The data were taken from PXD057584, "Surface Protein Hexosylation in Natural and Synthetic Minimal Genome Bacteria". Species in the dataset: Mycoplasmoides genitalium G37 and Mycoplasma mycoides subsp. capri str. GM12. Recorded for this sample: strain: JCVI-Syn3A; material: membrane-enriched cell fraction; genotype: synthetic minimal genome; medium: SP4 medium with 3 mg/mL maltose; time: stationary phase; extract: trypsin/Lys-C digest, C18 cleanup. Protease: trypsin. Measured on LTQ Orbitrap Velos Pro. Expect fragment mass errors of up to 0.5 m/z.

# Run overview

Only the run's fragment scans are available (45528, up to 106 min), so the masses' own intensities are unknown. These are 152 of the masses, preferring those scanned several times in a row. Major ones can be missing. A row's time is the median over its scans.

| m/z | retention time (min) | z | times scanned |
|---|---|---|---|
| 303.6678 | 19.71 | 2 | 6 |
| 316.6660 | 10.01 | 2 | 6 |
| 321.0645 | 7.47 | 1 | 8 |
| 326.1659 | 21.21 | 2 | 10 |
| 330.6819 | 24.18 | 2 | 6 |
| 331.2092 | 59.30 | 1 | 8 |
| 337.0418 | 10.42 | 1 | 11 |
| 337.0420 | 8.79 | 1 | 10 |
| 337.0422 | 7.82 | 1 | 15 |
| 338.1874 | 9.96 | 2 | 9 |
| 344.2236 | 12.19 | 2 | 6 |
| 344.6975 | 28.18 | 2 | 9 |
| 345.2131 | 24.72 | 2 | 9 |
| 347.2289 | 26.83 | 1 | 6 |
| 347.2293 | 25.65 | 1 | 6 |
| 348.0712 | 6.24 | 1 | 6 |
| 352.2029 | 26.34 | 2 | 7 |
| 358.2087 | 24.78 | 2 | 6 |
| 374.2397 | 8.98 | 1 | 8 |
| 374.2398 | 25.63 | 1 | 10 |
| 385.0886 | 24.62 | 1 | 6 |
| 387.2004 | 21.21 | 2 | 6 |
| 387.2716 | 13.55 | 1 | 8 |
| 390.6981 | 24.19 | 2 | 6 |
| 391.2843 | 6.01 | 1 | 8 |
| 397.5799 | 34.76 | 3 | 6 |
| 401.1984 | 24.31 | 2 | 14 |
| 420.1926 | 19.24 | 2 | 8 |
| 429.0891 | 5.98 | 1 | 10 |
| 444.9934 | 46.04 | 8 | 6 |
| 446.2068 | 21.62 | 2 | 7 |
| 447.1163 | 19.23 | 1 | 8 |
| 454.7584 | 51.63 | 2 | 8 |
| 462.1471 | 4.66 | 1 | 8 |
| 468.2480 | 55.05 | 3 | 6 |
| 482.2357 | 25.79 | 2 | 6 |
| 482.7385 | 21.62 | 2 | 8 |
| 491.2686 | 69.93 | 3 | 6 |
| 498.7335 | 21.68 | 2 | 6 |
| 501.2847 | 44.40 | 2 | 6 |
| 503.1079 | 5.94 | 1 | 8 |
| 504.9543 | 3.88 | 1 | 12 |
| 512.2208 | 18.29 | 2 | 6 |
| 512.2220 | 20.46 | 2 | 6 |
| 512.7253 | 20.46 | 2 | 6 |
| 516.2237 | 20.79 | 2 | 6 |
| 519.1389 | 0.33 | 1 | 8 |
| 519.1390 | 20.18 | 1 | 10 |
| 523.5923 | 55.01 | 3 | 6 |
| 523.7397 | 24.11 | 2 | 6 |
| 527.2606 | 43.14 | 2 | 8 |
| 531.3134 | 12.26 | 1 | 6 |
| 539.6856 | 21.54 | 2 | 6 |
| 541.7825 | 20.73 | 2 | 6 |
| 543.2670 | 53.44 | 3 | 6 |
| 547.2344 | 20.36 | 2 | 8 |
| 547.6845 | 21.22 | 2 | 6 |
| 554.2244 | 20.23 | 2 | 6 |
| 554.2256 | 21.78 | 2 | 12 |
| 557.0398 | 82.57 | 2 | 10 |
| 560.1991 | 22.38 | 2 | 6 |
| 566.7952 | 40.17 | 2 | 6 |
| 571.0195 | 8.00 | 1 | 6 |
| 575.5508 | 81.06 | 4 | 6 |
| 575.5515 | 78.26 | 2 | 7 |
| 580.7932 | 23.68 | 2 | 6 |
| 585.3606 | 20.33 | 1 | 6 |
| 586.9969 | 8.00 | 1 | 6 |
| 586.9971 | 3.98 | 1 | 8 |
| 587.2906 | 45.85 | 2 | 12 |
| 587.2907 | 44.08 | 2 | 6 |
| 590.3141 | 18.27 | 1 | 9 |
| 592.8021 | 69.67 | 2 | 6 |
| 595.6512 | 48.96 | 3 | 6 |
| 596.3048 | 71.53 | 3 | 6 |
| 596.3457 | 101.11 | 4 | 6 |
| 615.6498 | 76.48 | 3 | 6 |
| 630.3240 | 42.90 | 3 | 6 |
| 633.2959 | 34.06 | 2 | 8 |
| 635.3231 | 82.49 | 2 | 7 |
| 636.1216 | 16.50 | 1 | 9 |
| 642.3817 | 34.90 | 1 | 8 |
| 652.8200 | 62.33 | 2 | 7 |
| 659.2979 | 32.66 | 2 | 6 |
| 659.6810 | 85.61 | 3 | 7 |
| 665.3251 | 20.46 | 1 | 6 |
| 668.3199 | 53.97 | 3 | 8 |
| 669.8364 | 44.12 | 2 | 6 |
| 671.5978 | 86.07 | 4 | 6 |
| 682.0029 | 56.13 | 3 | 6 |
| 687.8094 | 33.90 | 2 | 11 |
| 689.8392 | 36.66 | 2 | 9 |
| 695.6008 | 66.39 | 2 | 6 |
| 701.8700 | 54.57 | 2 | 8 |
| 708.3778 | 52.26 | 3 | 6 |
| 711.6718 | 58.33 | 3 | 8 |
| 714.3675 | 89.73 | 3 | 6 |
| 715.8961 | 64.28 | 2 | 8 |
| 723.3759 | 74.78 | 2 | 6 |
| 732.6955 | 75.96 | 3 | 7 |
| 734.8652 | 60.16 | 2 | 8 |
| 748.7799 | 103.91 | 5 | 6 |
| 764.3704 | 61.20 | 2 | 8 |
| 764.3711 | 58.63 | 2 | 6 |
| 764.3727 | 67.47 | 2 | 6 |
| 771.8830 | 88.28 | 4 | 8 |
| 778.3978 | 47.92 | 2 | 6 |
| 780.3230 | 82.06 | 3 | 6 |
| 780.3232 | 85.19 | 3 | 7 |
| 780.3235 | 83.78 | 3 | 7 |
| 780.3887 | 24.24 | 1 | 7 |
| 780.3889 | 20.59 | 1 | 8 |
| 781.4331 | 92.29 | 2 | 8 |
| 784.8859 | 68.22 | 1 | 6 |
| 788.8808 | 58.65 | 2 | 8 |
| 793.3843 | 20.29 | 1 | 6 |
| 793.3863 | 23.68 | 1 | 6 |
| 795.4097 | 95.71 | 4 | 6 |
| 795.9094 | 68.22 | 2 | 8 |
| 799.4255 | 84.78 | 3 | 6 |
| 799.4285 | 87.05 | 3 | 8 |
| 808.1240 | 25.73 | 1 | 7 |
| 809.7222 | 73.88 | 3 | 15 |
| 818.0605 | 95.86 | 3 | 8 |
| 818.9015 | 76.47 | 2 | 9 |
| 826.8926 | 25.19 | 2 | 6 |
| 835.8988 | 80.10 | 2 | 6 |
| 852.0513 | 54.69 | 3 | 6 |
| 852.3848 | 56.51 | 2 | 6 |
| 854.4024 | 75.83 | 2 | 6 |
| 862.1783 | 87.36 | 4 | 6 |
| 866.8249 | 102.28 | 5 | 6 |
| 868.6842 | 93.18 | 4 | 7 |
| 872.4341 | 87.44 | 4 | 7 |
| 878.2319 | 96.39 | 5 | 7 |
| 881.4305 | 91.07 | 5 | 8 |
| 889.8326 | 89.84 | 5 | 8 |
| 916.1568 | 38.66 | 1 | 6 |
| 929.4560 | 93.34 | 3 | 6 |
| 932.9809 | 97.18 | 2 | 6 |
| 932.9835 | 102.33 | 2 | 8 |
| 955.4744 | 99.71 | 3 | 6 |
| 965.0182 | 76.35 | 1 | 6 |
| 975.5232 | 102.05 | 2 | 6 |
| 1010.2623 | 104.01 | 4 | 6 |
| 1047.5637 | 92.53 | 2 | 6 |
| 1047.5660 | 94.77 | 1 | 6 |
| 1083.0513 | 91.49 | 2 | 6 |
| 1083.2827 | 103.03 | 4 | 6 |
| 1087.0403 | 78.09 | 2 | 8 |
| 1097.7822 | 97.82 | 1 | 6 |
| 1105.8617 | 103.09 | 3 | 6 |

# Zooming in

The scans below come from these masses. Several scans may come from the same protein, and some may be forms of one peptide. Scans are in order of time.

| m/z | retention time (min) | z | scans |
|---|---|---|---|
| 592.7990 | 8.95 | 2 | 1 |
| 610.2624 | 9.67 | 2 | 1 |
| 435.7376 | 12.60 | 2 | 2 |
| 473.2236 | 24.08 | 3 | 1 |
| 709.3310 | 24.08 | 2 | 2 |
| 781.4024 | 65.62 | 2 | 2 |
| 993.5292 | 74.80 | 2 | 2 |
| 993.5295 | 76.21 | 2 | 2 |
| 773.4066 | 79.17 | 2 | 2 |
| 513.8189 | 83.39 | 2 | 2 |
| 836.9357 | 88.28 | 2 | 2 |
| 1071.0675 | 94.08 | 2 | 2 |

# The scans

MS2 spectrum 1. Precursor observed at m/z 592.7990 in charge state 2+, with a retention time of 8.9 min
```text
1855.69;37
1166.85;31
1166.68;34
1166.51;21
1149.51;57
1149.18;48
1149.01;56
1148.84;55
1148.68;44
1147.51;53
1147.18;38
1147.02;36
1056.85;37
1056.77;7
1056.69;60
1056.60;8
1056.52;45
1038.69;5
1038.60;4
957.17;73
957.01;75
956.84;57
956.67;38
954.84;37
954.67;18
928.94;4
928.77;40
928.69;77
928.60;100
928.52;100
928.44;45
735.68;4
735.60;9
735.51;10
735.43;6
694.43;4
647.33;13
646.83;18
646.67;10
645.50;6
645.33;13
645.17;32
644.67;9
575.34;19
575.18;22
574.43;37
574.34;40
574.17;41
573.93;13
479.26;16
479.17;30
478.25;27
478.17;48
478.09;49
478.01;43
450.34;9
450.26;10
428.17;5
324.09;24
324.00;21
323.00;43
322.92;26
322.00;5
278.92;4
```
Candidate sequences:
1. KKPHEDESSK [high]
Explained peaks:
* 450.26 = y4
* 694.43 = y6
* 735.51 = b6
* 928.52 = y8
* 1056.69 = y9

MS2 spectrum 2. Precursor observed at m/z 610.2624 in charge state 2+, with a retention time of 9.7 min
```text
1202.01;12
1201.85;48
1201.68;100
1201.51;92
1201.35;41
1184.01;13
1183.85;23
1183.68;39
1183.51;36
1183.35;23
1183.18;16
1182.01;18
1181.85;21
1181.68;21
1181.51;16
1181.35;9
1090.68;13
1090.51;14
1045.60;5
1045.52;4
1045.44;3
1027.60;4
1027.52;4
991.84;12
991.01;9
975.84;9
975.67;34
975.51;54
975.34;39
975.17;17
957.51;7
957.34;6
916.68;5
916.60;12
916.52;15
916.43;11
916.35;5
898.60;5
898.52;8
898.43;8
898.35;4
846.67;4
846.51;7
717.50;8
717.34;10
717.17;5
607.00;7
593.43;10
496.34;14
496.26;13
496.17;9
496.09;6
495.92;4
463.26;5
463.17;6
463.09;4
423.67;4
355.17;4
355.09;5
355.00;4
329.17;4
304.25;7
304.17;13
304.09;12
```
Candidate sequences:
1. EDEEQREER [moderate]
Explained peaks:
* 304.17 = y2
* 423.67 = y6(2+)
* 717.34 = y5
* 846.51 = y6
* 898.52 = b7-H2O
* 916.52 = b7
* 957.51 = y7-H2O
* 975.51 = y7
* 1027.60 = b8-H2O
* 1045.60 = b8
* 1090.51 = y8

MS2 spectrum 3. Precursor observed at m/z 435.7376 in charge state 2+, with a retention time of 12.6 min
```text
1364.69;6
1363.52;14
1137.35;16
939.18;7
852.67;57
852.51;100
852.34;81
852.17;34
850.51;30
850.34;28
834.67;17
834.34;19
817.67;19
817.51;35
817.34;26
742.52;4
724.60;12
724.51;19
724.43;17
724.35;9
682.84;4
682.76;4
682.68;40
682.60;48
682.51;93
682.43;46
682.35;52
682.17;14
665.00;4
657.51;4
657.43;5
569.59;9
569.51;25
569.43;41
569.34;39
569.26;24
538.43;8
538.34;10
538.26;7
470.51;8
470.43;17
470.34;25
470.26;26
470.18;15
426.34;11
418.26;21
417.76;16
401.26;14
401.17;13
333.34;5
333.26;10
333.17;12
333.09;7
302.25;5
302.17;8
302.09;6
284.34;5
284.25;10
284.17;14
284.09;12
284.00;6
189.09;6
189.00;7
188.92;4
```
Candidate sequences:
1. STLVHGEK [moderate]
Explained peaks:
* 189.00 = b2
* 284.17 = b3-H2O
* 302.17 = b3
* 333.17 = y3
* 401.26 = b4
* 470.26 = y4
* 538.34 = b5
* 569.43 = y5
* 682.51 = y6
* 724.51 = b7

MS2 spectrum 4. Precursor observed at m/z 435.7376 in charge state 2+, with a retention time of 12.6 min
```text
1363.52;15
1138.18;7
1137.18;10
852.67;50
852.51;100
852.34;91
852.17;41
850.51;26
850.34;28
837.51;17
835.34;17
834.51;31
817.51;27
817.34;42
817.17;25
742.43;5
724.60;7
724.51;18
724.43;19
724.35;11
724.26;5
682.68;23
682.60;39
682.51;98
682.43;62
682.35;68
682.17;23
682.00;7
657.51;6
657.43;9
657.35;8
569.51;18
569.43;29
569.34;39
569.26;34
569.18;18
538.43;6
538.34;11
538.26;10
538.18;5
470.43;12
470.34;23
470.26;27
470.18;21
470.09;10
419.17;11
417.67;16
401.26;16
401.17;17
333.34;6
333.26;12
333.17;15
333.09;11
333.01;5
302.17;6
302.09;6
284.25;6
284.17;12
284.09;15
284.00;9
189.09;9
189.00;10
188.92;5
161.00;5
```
Candidate sequences:
1. STLVHGEK [moderate]
Explained peaks:
* 161.00 = a2
* 189.00 = b2
* 284.09 = b3-H2O
* 302.17 = b3
* 333.17 = y3
* 401.17 = b4
* 470.26 = y4
* 538.34 = b5
* 569.34 = y5
* 682.51 = y6
* 724.43 = b7

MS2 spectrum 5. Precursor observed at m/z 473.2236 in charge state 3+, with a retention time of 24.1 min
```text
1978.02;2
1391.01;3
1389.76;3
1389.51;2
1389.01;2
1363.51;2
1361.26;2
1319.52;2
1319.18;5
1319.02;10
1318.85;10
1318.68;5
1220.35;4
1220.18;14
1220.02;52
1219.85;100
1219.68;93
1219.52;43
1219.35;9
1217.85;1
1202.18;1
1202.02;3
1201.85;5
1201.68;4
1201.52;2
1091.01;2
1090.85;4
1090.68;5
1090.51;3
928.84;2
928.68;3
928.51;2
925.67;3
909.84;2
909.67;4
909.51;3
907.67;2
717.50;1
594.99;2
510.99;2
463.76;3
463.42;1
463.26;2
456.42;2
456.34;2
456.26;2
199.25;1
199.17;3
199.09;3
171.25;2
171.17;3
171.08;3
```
Candidate sequences:
1. VVEDEEQREER [high]
Explained peaks:
* 199.09 = b2
* 717.50 = y5
* 1090.68 = y8
* 1201.68 = y9-H2O
* 1219.85 = y9
* 1318.85 = y10

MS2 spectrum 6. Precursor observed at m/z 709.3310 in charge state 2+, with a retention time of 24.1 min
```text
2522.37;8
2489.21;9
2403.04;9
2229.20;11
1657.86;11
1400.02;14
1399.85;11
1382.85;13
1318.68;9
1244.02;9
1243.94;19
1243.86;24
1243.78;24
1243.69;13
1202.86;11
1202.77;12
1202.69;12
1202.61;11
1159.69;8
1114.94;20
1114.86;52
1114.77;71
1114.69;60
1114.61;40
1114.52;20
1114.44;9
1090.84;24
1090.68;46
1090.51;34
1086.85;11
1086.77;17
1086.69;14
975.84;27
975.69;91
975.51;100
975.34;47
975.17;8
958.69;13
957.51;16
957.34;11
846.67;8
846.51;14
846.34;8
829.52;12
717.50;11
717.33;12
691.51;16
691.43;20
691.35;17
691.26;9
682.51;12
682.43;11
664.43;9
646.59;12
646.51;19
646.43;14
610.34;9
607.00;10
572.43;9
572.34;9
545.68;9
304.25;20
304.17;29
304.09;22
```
The same neutral mass as scan 5, at another charge and at about the same time. Shared peaks include scan 5's y5, y8 and y10.
Candidate sequences:
1. VVEDEEQREER [very high]
Explained peaks:
* 304.17 = y2
* 572.34 = b5
* 610.34 = y9(2+)
* 717.33 = y5
* 829.52 = b7
* 846.51 = y6
* 957.51 = y7-H2O or a8
* 975.51 = y7
* 1086.77 = a9
* 1090.68 = y8
* 1114.77 = b9
* 1202.77 = y9-NH3
* 1243.86 = b10
* 1318.68 = y10

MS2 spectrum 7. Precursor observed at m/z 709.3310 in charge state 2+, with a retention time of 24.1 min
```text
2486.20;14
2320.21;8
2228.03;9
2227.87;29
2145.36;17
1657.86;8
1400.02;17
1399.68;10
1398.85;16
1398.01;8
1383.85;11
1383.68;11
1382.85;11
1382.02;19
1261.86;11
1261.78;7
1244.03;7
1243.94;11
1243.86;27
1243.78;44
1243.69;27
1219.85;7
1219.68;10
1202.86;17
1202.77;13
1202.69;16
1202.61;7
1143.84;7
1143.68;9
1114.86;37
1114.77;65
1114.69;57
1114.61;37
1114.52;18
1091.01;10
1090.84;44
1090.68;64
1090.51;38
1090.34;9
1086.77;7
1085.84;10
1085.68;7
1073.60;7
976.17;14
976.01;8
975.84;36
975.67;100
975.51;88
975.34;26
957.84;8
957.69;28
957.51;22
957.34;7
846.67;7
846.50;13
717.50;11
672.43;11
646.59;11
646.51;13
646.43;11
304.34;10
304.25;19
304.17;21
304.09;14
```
The same precursor as scan 6 and at about the same time. Shared peaks include scan 6's b9, b10, y2, y5, y6, y7 and y8.
Candidate sequences:
1. VVEDEEQREER [very high]
Explained peaks:
* 304.17 = y2
* 717.50 = y5
* 846.50 = y6
* 957.51 = y7-H2O or a8
* 975.67 = y7
* 1073.60 = y8-NH3
* 1090.68 = y8
* 1114.77 = b9
* 1202.69 = y9-NH3
* 1219.68 = y9
* 1243.78 = b10

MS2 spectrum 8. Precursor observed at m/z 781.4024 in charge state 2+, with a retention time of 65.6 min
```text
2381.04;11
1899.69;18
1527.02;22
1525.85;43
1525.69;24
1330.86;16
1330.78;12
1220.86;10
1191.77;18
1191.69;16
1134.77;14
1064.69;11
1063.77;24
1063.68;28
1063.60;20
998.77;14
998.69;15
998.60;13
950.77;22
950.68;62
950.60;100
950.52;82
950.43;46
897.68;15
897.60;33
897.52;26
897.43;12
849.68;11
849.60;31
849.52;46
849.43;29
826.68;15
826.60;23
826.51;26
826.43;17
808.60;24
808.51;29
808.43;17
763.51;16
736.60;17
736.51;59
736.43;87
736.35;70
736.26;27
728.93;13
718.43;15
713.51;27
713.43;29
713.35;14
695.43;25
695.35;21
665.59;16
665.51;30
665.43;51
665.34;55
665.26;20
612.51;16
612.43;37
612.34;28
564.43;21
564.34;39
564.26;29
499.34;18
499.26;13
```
Candidate sequences:
1. AGEIGAITLATNM(ox)AGR [very high]
Explained peaks:
* 499.34 = b6
* 564.34 = y5
* 612.43 = b7
* 665.34 = y6
* 695.43 = b8-H2O
* 713.43 = b8
* 718.43 = y7-H2O
* 736.43 = y7
* 808.51 = b9-H2O
* 826.51 = b9
* 849.52 = y8
* 897.60 = b10
* 950.60 = y9
* 998.69 = b11
* 1063.68 = y10
* 1134.77 = y11
* 1191.77 = y12
* 1330.86 = b14

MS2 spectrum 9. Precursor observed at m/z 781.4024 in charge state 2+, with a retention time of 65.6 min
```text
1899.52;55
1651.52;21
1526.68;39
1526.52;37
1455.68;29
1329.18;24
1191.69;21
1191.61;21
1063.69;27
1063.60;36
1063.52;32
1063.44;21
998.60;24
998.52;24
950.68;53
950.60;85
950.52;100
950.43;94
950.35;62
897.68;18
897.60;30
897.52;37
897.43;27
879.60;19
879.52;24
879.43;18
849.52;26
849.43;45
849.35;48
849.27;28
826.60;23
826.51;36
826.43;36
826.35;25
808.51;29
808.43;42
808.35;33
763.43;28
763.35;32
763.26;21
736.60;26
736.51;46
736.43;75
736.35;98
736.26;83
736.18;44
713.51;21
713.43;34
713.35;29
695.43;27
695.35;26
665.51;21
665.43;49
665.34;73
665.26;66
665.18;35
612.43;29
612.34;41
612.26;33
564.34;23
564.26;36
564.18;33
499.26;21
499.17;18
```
The same precursor as scan 8 and at about the same time. Recurring here: that scan's b11, y5, y6, y7, y8, y9, y10 and y12.
Candidate sequences:
1. AGEIGAITLATNM(ox)AGR [high]
Explained peaks:
* 499.26 = b6
* 564.26 = y5
* 612.34 = b7
* 665.34 = y6
* 695.43 = b8-H2O
* 713.43 = b8
* 736.35 = y7
* 808.43 = b9-H2O
* 826.43 = b9
* 849.35 = y8
* 879.52 = b10-H2O
* 897.52 = b10
* 950.52 = y9
* 998.52 = b11
* 1063.60 = y10
* 1191.69 = y12

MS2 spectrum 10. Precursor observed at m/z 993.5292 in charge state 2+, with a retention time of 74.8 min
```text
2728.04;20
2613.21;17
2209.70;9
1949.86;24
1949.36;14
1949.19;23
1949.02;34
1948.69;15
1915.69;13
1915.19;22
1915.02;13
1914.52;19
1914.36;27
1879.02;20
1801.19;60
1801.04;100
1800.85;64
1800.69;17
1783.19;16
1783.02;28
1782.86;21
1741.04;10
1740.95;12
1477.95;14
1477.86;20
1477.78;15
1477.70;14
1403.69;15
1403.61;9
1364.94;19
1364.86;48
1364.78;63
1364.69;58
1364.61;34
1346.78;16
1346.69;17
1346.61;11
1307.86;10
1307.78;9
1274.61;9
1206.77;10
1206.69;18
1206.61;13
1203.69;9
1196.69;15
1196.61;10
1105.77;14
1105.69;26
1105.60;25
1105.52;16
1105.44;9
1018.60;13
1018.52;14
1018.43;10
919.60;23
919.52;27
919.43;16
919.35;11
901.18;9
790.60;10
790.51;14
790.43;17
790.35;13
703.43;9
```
Candidate sequences:
1. (cam)-GAPILIGTTSVESSEQIAR [moderate]
Explained peaks:
* 703.43 = y6
* 790.43 = y7
* 901.18 = y17(2+)
* 919.52 = y8
* 1018.52 = y9
* 1105.69 = y10
* 1196.69 = b12
* 1206.69 = y11
* 1307.86 = y12
* 1346.69 = y13-H2O
* 1364.78 = y13
* 1477.86 = y14
* 1740.95 = b17
* 1783.02 = y17-H2O
* 1801.04 = y17

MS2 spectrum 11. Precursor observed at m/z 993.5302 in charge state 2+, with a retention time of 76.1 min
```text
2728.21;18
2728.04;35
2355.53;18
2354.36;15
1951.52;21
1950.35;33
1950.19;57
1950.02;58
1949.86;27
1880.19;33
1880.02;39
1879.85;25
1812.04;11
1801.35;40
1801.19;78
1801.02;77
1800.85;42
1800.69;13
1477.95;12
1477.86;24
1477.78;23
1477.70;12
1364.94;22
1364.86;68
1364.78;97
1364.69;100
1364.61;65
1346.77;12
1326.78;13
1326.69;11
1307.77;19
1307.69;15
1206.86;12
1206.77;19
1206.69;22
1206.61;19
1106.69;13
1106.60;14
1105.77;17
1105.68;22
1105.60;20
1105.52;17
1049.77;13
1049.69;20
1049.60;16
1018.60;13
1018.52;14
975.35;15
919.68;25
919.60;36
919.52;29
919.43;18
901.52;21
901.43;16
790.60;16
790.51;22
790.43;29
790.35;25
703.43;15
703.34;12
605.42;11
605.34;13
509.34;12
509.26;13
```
Candidate sequences:
1. (cam)-GAPILIGTTSVESSEQIAR [low]
Explained peaks:
* 509.26 = b5
* 703.43 = y6
* 790.43 = y7
* 901.43 = y8-H2O or y17(2+)
* 919.60 = y8
* 1018.52 = y9
* 1049.69 = b11-H2O
* 1105.68 = y10
* 1206.69 = y11
* 1307.77 = y12
* 1346.77 = y13-H2O
* 1364.69 = y13
* 1477.86 = y14
* 1801.19 = y17
* 1812.04 = b18

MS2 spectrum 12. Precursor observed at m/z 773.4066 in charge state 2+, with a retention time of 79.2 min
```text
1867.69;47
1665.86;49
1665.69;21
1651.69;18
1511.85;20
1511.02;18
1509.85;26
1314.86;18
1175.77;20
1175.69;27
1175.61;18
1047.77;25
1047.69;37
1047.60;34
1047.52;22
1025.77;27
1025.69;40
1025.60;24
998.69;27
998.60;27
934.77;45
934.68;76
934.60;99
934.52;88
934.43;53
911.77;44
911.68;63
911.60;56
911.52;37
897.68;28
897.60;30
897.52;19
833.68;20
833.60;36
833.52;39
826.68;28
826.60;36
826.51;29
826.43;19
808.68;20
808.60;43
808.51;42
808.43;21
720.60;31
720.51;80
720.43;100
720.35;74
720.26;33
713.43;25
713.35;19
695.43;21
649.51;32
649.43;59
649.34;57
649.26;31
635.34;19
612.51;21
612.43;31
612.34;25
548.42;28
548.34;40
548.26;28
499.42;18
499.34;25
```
Against scan 8, this peptide measures about 15.99 Da lighter. The peaks in common include scan 8's b6, b7, b8, b9, b10 and b11. Shifted by that mass: that scan's b14 to 1314.86, y5 to 548.34, y6 to 649.43, y7 to 720.43, y8 to 833.52.
Candidate sequences:
1. AGEIGAITLATNMAGR [very high]
Explained peaks:
* 499.34 = b6
* 548.34 = y5
* 612.43 = b7
* 649.43 = y6
* 695.43 = b8-H2O
* 713.43 = b8
* 720.43 = y7
* 808.60 = b9-H2O
* 826.60 = b9
* 833.52 = y8
* 897.60 = b10
* 934.60 = y9
* 998.60 = b11
* 1047.69 = y10
* 1175.69 = y12
* 1314.86 = b14

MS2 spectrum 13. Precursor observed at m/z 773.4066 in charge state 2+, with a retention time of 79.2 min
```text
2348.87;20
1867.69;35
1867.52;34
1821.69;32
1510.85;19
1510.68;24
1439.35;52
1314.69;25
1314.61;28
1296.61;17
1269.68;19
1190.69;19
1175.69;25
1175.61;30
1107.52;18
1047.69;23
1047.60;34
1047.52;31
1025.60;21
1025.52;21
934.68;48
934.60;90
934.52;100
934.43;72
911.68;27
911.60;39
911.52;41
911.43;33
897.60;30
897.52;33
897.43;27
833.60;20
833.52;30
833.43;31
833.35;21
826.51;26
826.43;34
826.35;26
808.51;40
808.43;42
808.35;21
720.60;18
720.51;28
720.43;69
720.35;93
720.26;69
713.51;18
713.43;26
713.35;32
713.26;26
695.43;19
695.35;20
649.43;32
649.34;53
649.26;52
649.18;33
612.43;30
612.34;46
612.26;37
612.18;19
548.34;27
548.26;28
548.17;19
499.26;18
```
The same precursor as scan 12 and at about the same time. The peaks in common include that scan's b14, y5, y6, y7, y8, y9, y10 and y12.
Candidate sequences:
1. AGEIGAITLATNMAGR [very high]
Explained peaks:
* 499.26 = b6
* 548.26 = y5
* 612.34 = b7
* 649.34 = y6
* 695.35 = b8-H2O
* 713.35 = b8
* 720.35 = y7
* 808.43 = b9-H2O
* 826.43 = b9
* 833.43 = y8
* 897.52 = b10
* 934.52 = y9
* 1047.60 = y10
* 1175.61 = y12
* 1296.61 = b14-H2O
* 1314.61 = b14

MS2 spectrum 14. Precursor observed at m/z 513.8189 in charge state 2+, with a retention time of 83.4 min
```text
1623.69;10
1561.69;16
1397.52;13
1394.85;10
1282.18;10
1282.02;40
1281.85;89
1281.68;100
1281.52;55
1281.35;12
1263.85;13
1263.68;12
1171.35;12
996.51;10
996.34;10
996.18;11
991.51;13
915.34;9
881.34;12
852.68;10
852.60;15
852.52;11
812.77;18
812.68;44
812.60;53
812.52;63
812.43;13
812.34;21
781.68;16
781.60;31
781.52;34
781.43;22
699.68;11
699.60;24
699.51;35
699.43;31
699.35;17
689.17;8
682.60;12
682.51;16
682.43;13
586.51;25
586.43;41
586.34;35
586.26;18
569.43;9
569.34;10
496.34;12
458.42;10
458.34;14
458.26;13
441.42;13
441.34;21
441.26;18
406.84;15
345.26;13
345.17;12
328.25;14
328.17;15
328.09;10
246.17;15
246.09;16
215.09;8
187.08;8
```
Candidate sequences:
1. DVLLQLVAR [very high]
Explained peaks:
* 187.08 = a2
* 215.09 = b2
* 246.09 = y2
* 328.17 = b3
* 345.26 = y3
* 406.84 = y7(2+)
* 441.34 = b4
* 458.34 = y4
* 569.34 = b5
* 586.43 = y5
* 682.51 = b6
* 699.51 = y6
* 781.52 = b7
* 812.52 = y7
* 852.60 = b8

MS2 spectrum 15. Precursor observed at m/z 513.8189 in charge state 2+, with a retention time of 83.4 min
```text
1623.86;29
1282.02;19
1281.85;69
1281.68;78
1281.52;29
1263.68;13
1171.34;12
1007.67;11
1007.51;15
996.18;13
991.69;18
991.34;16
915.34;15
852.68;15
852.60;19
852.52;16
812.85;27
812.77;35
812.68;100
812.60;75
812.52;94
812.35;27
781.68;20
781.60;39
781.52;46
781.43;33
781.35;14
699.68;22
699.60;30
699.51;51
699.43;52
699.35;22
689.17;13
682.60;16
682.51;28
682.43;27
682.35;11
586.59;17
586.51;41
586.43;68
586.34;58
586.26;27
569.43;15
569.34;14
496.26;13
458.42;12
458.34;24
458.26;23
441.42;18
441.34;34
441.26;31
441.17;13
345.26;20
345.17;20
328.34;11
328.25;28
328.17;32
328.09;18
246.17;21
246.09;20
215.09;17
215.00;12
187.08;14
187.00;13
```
The same precursor as scan 14 and at about the same time. The peaks in common include scan 14's b7, b8, y2, y3, y4, y5, y6 and y7.
Candidate sequences:
1. DVLLQLVAR [very high]
Explained peaks:
* 187.08 = a2
* 215.09 = b2
* 246.17 = y2
* 328.17 = b3
* 345.17 = y3
* 441.34 = b4
* 458.34 = y4
* 569.43 = b5
* 586.43 = y5
* 682.51 = b6
* 699.43 = y6
* 781.52 = b7
* 812.68 = y7
* 852.60 = b8

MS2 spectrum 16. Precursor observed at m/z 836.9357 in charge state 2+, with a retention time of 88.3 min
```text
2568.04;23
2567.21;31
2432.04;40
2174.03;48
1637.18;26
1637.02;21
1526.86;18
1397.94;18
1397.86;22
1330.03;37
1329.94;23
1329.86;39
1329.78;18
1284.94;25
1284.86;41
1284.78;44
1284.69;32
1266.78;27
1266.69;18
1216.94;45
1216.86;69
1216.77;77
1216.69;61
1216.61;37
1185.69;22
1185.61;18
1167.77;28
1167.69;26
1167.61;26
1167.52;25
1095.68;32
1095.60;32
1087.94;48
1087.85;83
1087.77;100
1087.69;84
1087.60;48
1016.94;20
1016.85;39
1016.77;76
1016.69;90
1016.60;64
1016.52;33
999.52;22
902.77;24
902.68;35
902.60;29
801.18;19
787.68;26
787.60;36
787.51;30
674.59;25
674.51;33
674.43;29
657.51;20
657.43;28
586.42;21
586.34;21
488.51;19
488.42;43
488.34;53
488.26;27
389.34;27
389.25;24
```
Candidate sequences:
1. DDILEANDLSVVIEK [very high]
Explained peaks:
* 389.34 = y3
* 488.34 = y4
* 586.34 = b5
* 657.43 = b6
* 674.51 = y6
* 787.60 = y7
* 902.68 = y8
* 999.52 = b9
* 1016.69 = y9
* 1087.77 = y10
* 1167.77 = b11-H2O
* 1185.69 = b11
* 1216.77 = y11
* 1266.78 = b12-H2O
* 1284.78 = b12
* 1329.86 = y12
* 1397.86 = b13
* 1526.86 = b14

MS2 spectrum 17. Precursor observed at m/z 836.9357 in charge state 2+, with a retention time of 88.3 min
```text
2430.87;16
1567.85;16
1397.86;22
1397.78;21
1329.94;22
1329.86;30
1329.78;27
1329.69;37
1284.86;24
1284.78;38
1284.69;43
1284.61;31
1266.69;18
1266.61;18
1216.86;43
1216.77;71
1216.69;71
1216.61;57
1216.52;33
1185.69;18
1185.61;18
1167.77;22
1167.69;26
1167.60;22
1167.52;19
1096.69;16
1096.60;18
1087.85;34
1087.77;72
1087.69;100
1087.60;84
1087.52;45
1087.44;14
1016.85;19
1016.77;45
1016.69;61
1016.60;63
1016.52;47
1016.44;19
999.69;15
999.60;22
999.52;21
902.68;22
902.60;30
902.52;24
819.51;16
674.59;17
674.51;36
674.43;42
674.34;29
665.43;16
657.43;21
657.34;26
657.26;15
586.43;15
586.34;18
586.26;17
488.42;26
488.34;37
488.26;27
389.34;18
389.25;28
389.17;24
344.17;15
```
The same precursor as scan 16 and at about the same time. The peaks in common include scan 16's y3, y4, y6, y8, y9, y10, y11 and y12.
Candidate sequences:
1. DDILEANDLSVVIEK [very high]
Explained peaks:
* 344.17 = b3
* 389.25 = y3
* 488.34 = y4
* 586.34 = b5
* 657.34 = b6
* 665.43 = y12(2+)
* 674.43 = y6
* 902.60 = y8
* 999.60 = b9
* 1016.60 = y9
* 1087.69 = y10
* 1167.69 = b11-H2O
* 1185.61 = b11
* 1216.69 = y11
* 1266.69 = b12-H2O
* 1284.69 = b12
* 1329.69 = y12
* 1397.86 = b13

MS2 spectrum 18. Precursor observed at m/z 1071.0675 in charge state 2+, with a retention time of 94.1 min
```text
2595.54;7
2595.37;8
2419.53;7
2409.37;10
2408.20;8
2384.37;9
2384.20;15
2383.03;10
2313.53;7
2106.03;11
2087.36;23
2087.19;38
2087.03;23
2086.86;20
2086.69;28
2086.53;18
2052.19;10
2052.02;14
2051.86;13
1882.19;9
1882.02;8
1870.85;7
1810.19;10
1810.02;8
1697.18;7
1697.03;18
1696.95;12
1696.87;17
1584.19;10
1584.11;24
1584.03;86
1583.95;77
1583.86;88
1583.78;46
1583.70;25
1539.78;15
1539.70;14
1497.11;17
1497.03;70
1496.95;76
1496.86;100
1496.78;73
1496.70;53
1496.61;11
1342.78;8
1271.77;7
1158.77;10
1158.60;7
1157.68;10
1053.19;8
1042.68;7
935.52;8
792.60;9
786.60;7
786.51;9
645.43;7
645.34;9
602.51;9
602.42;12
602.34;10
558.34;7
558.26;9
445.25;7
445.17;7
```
Candidate sequences:
1. AEMIISPQNDQQAITQLIK [very high]
Explained peaks:
* 445.25 = b4
* 558.26 = b5
* 602.42 = y5
* 645.34 = b6
* 786.51 = y7
* 792.60 = y14(2+)
* 1042.68 = y9
* 1157.68 = y10
* 1158.60 = y10 13C
* 1271.77 = y11
* 1496.86 = y13
* 1539.78 = b14
* 1583.86 = y14
* 1697.03 = y15
* 1810.19 = y16
* 1882.19 = b17
* 2052.02 = y18-H2O

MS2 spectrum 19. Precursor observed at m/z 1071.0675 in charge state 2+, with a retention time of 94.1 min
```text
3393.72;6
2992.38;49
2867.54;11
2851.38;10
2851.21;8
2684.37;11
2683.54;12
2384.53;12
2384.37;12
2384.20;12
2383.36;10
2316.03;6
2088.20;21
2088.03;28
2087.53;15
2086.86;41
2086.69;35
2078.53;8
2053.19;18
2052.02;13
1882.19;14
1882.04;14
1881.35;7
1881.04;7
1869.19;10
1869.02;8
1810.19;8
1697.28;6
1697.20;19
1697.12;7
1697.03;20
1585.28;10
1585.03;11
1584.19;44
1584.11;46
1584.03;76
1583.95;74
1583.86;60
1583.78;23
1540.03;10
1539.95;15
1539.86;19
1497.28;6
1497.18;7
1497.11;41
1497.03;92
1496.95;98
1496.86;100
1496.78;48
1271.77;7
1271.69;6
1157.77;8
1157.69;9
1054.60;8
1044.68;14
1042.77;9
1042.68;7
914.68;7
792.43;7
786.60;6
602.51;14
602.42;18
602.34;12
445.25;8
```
Same precursor as scan 18 and at about the same time. Shared peaks include scan 18's y9, y10, y11, y13, y14, y14(2+), y15 and y16.
Candidate sequences:
1. AEMIISPQNDQQAITQLIK [high]
Explained peaks:
* 445.25 = b4
* 602.42 = y5
* 786.60 = y7
* 792.43 = y14(2+)
* 914.68 = y8
* 1042.77 = y9
* 1157.69 = y10
* 1271.77 = y11
* 1496.86 = y13
* 1539.86 = b14
* 1584.03 = y14
* 1697.03 = y15
* 1810.19 = y16
* 1882.19 = b17
* 2052.02 = y18-H2O
* 2053.19 = y18-NH3

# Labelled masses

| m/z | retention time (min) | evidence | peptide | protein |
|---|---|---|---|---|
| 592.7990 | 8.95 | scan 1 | KKPHEDESSK | secA |
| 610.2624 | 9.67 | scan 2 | EDEEQREER (uncertain) | secA, if the peptide is right |
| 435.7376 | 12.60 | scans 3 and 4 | STLVHGEK (uncertain) | secA, if the peptide is right |
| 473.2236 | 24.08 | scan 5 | VVEDEEQREER | secA |
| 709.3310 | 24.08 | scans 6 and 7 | VVEDEEQREER | secA |
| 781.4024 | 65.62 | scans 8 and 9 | AGEIGAITLATNM(ox)AGR | secA |
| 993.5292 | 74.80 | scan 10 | (cam)-GAPILIGTTSVESSEQIAR (uncertain) | secA, if the peptide is right |
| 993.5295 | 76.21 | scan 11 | (cam)-GAPILIGTTSVESSEQIAR (uncertain) | secA, if the peptide is right |
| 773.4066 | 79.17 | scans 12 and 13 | AGEIGAITLATNMAGR | secA |
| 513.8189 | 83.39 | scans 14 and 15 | DVLLQLVAR | secA |
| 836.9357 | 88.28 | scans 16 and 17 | DDILEANDLSVVIEK | secA |
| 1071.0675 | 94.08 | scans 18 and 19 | AEMIISPQNDQQAITQLIK | secA |

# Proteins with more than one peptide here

- Scans 1, 5, 6, 7, 8, 9, 12, 13, 14, 15, 16, 17, 18 and 19: 6 peptides of Protein translocase subunit SecA (secA, Q6MUE3, Mycoplasma mycoides). These scans cover residues 466-481, 604-618, 771-781, 847-865, 906-914 and 931-940 of its 944 residues. Scans 2, 3, 4, 10 and 11 may belong here too.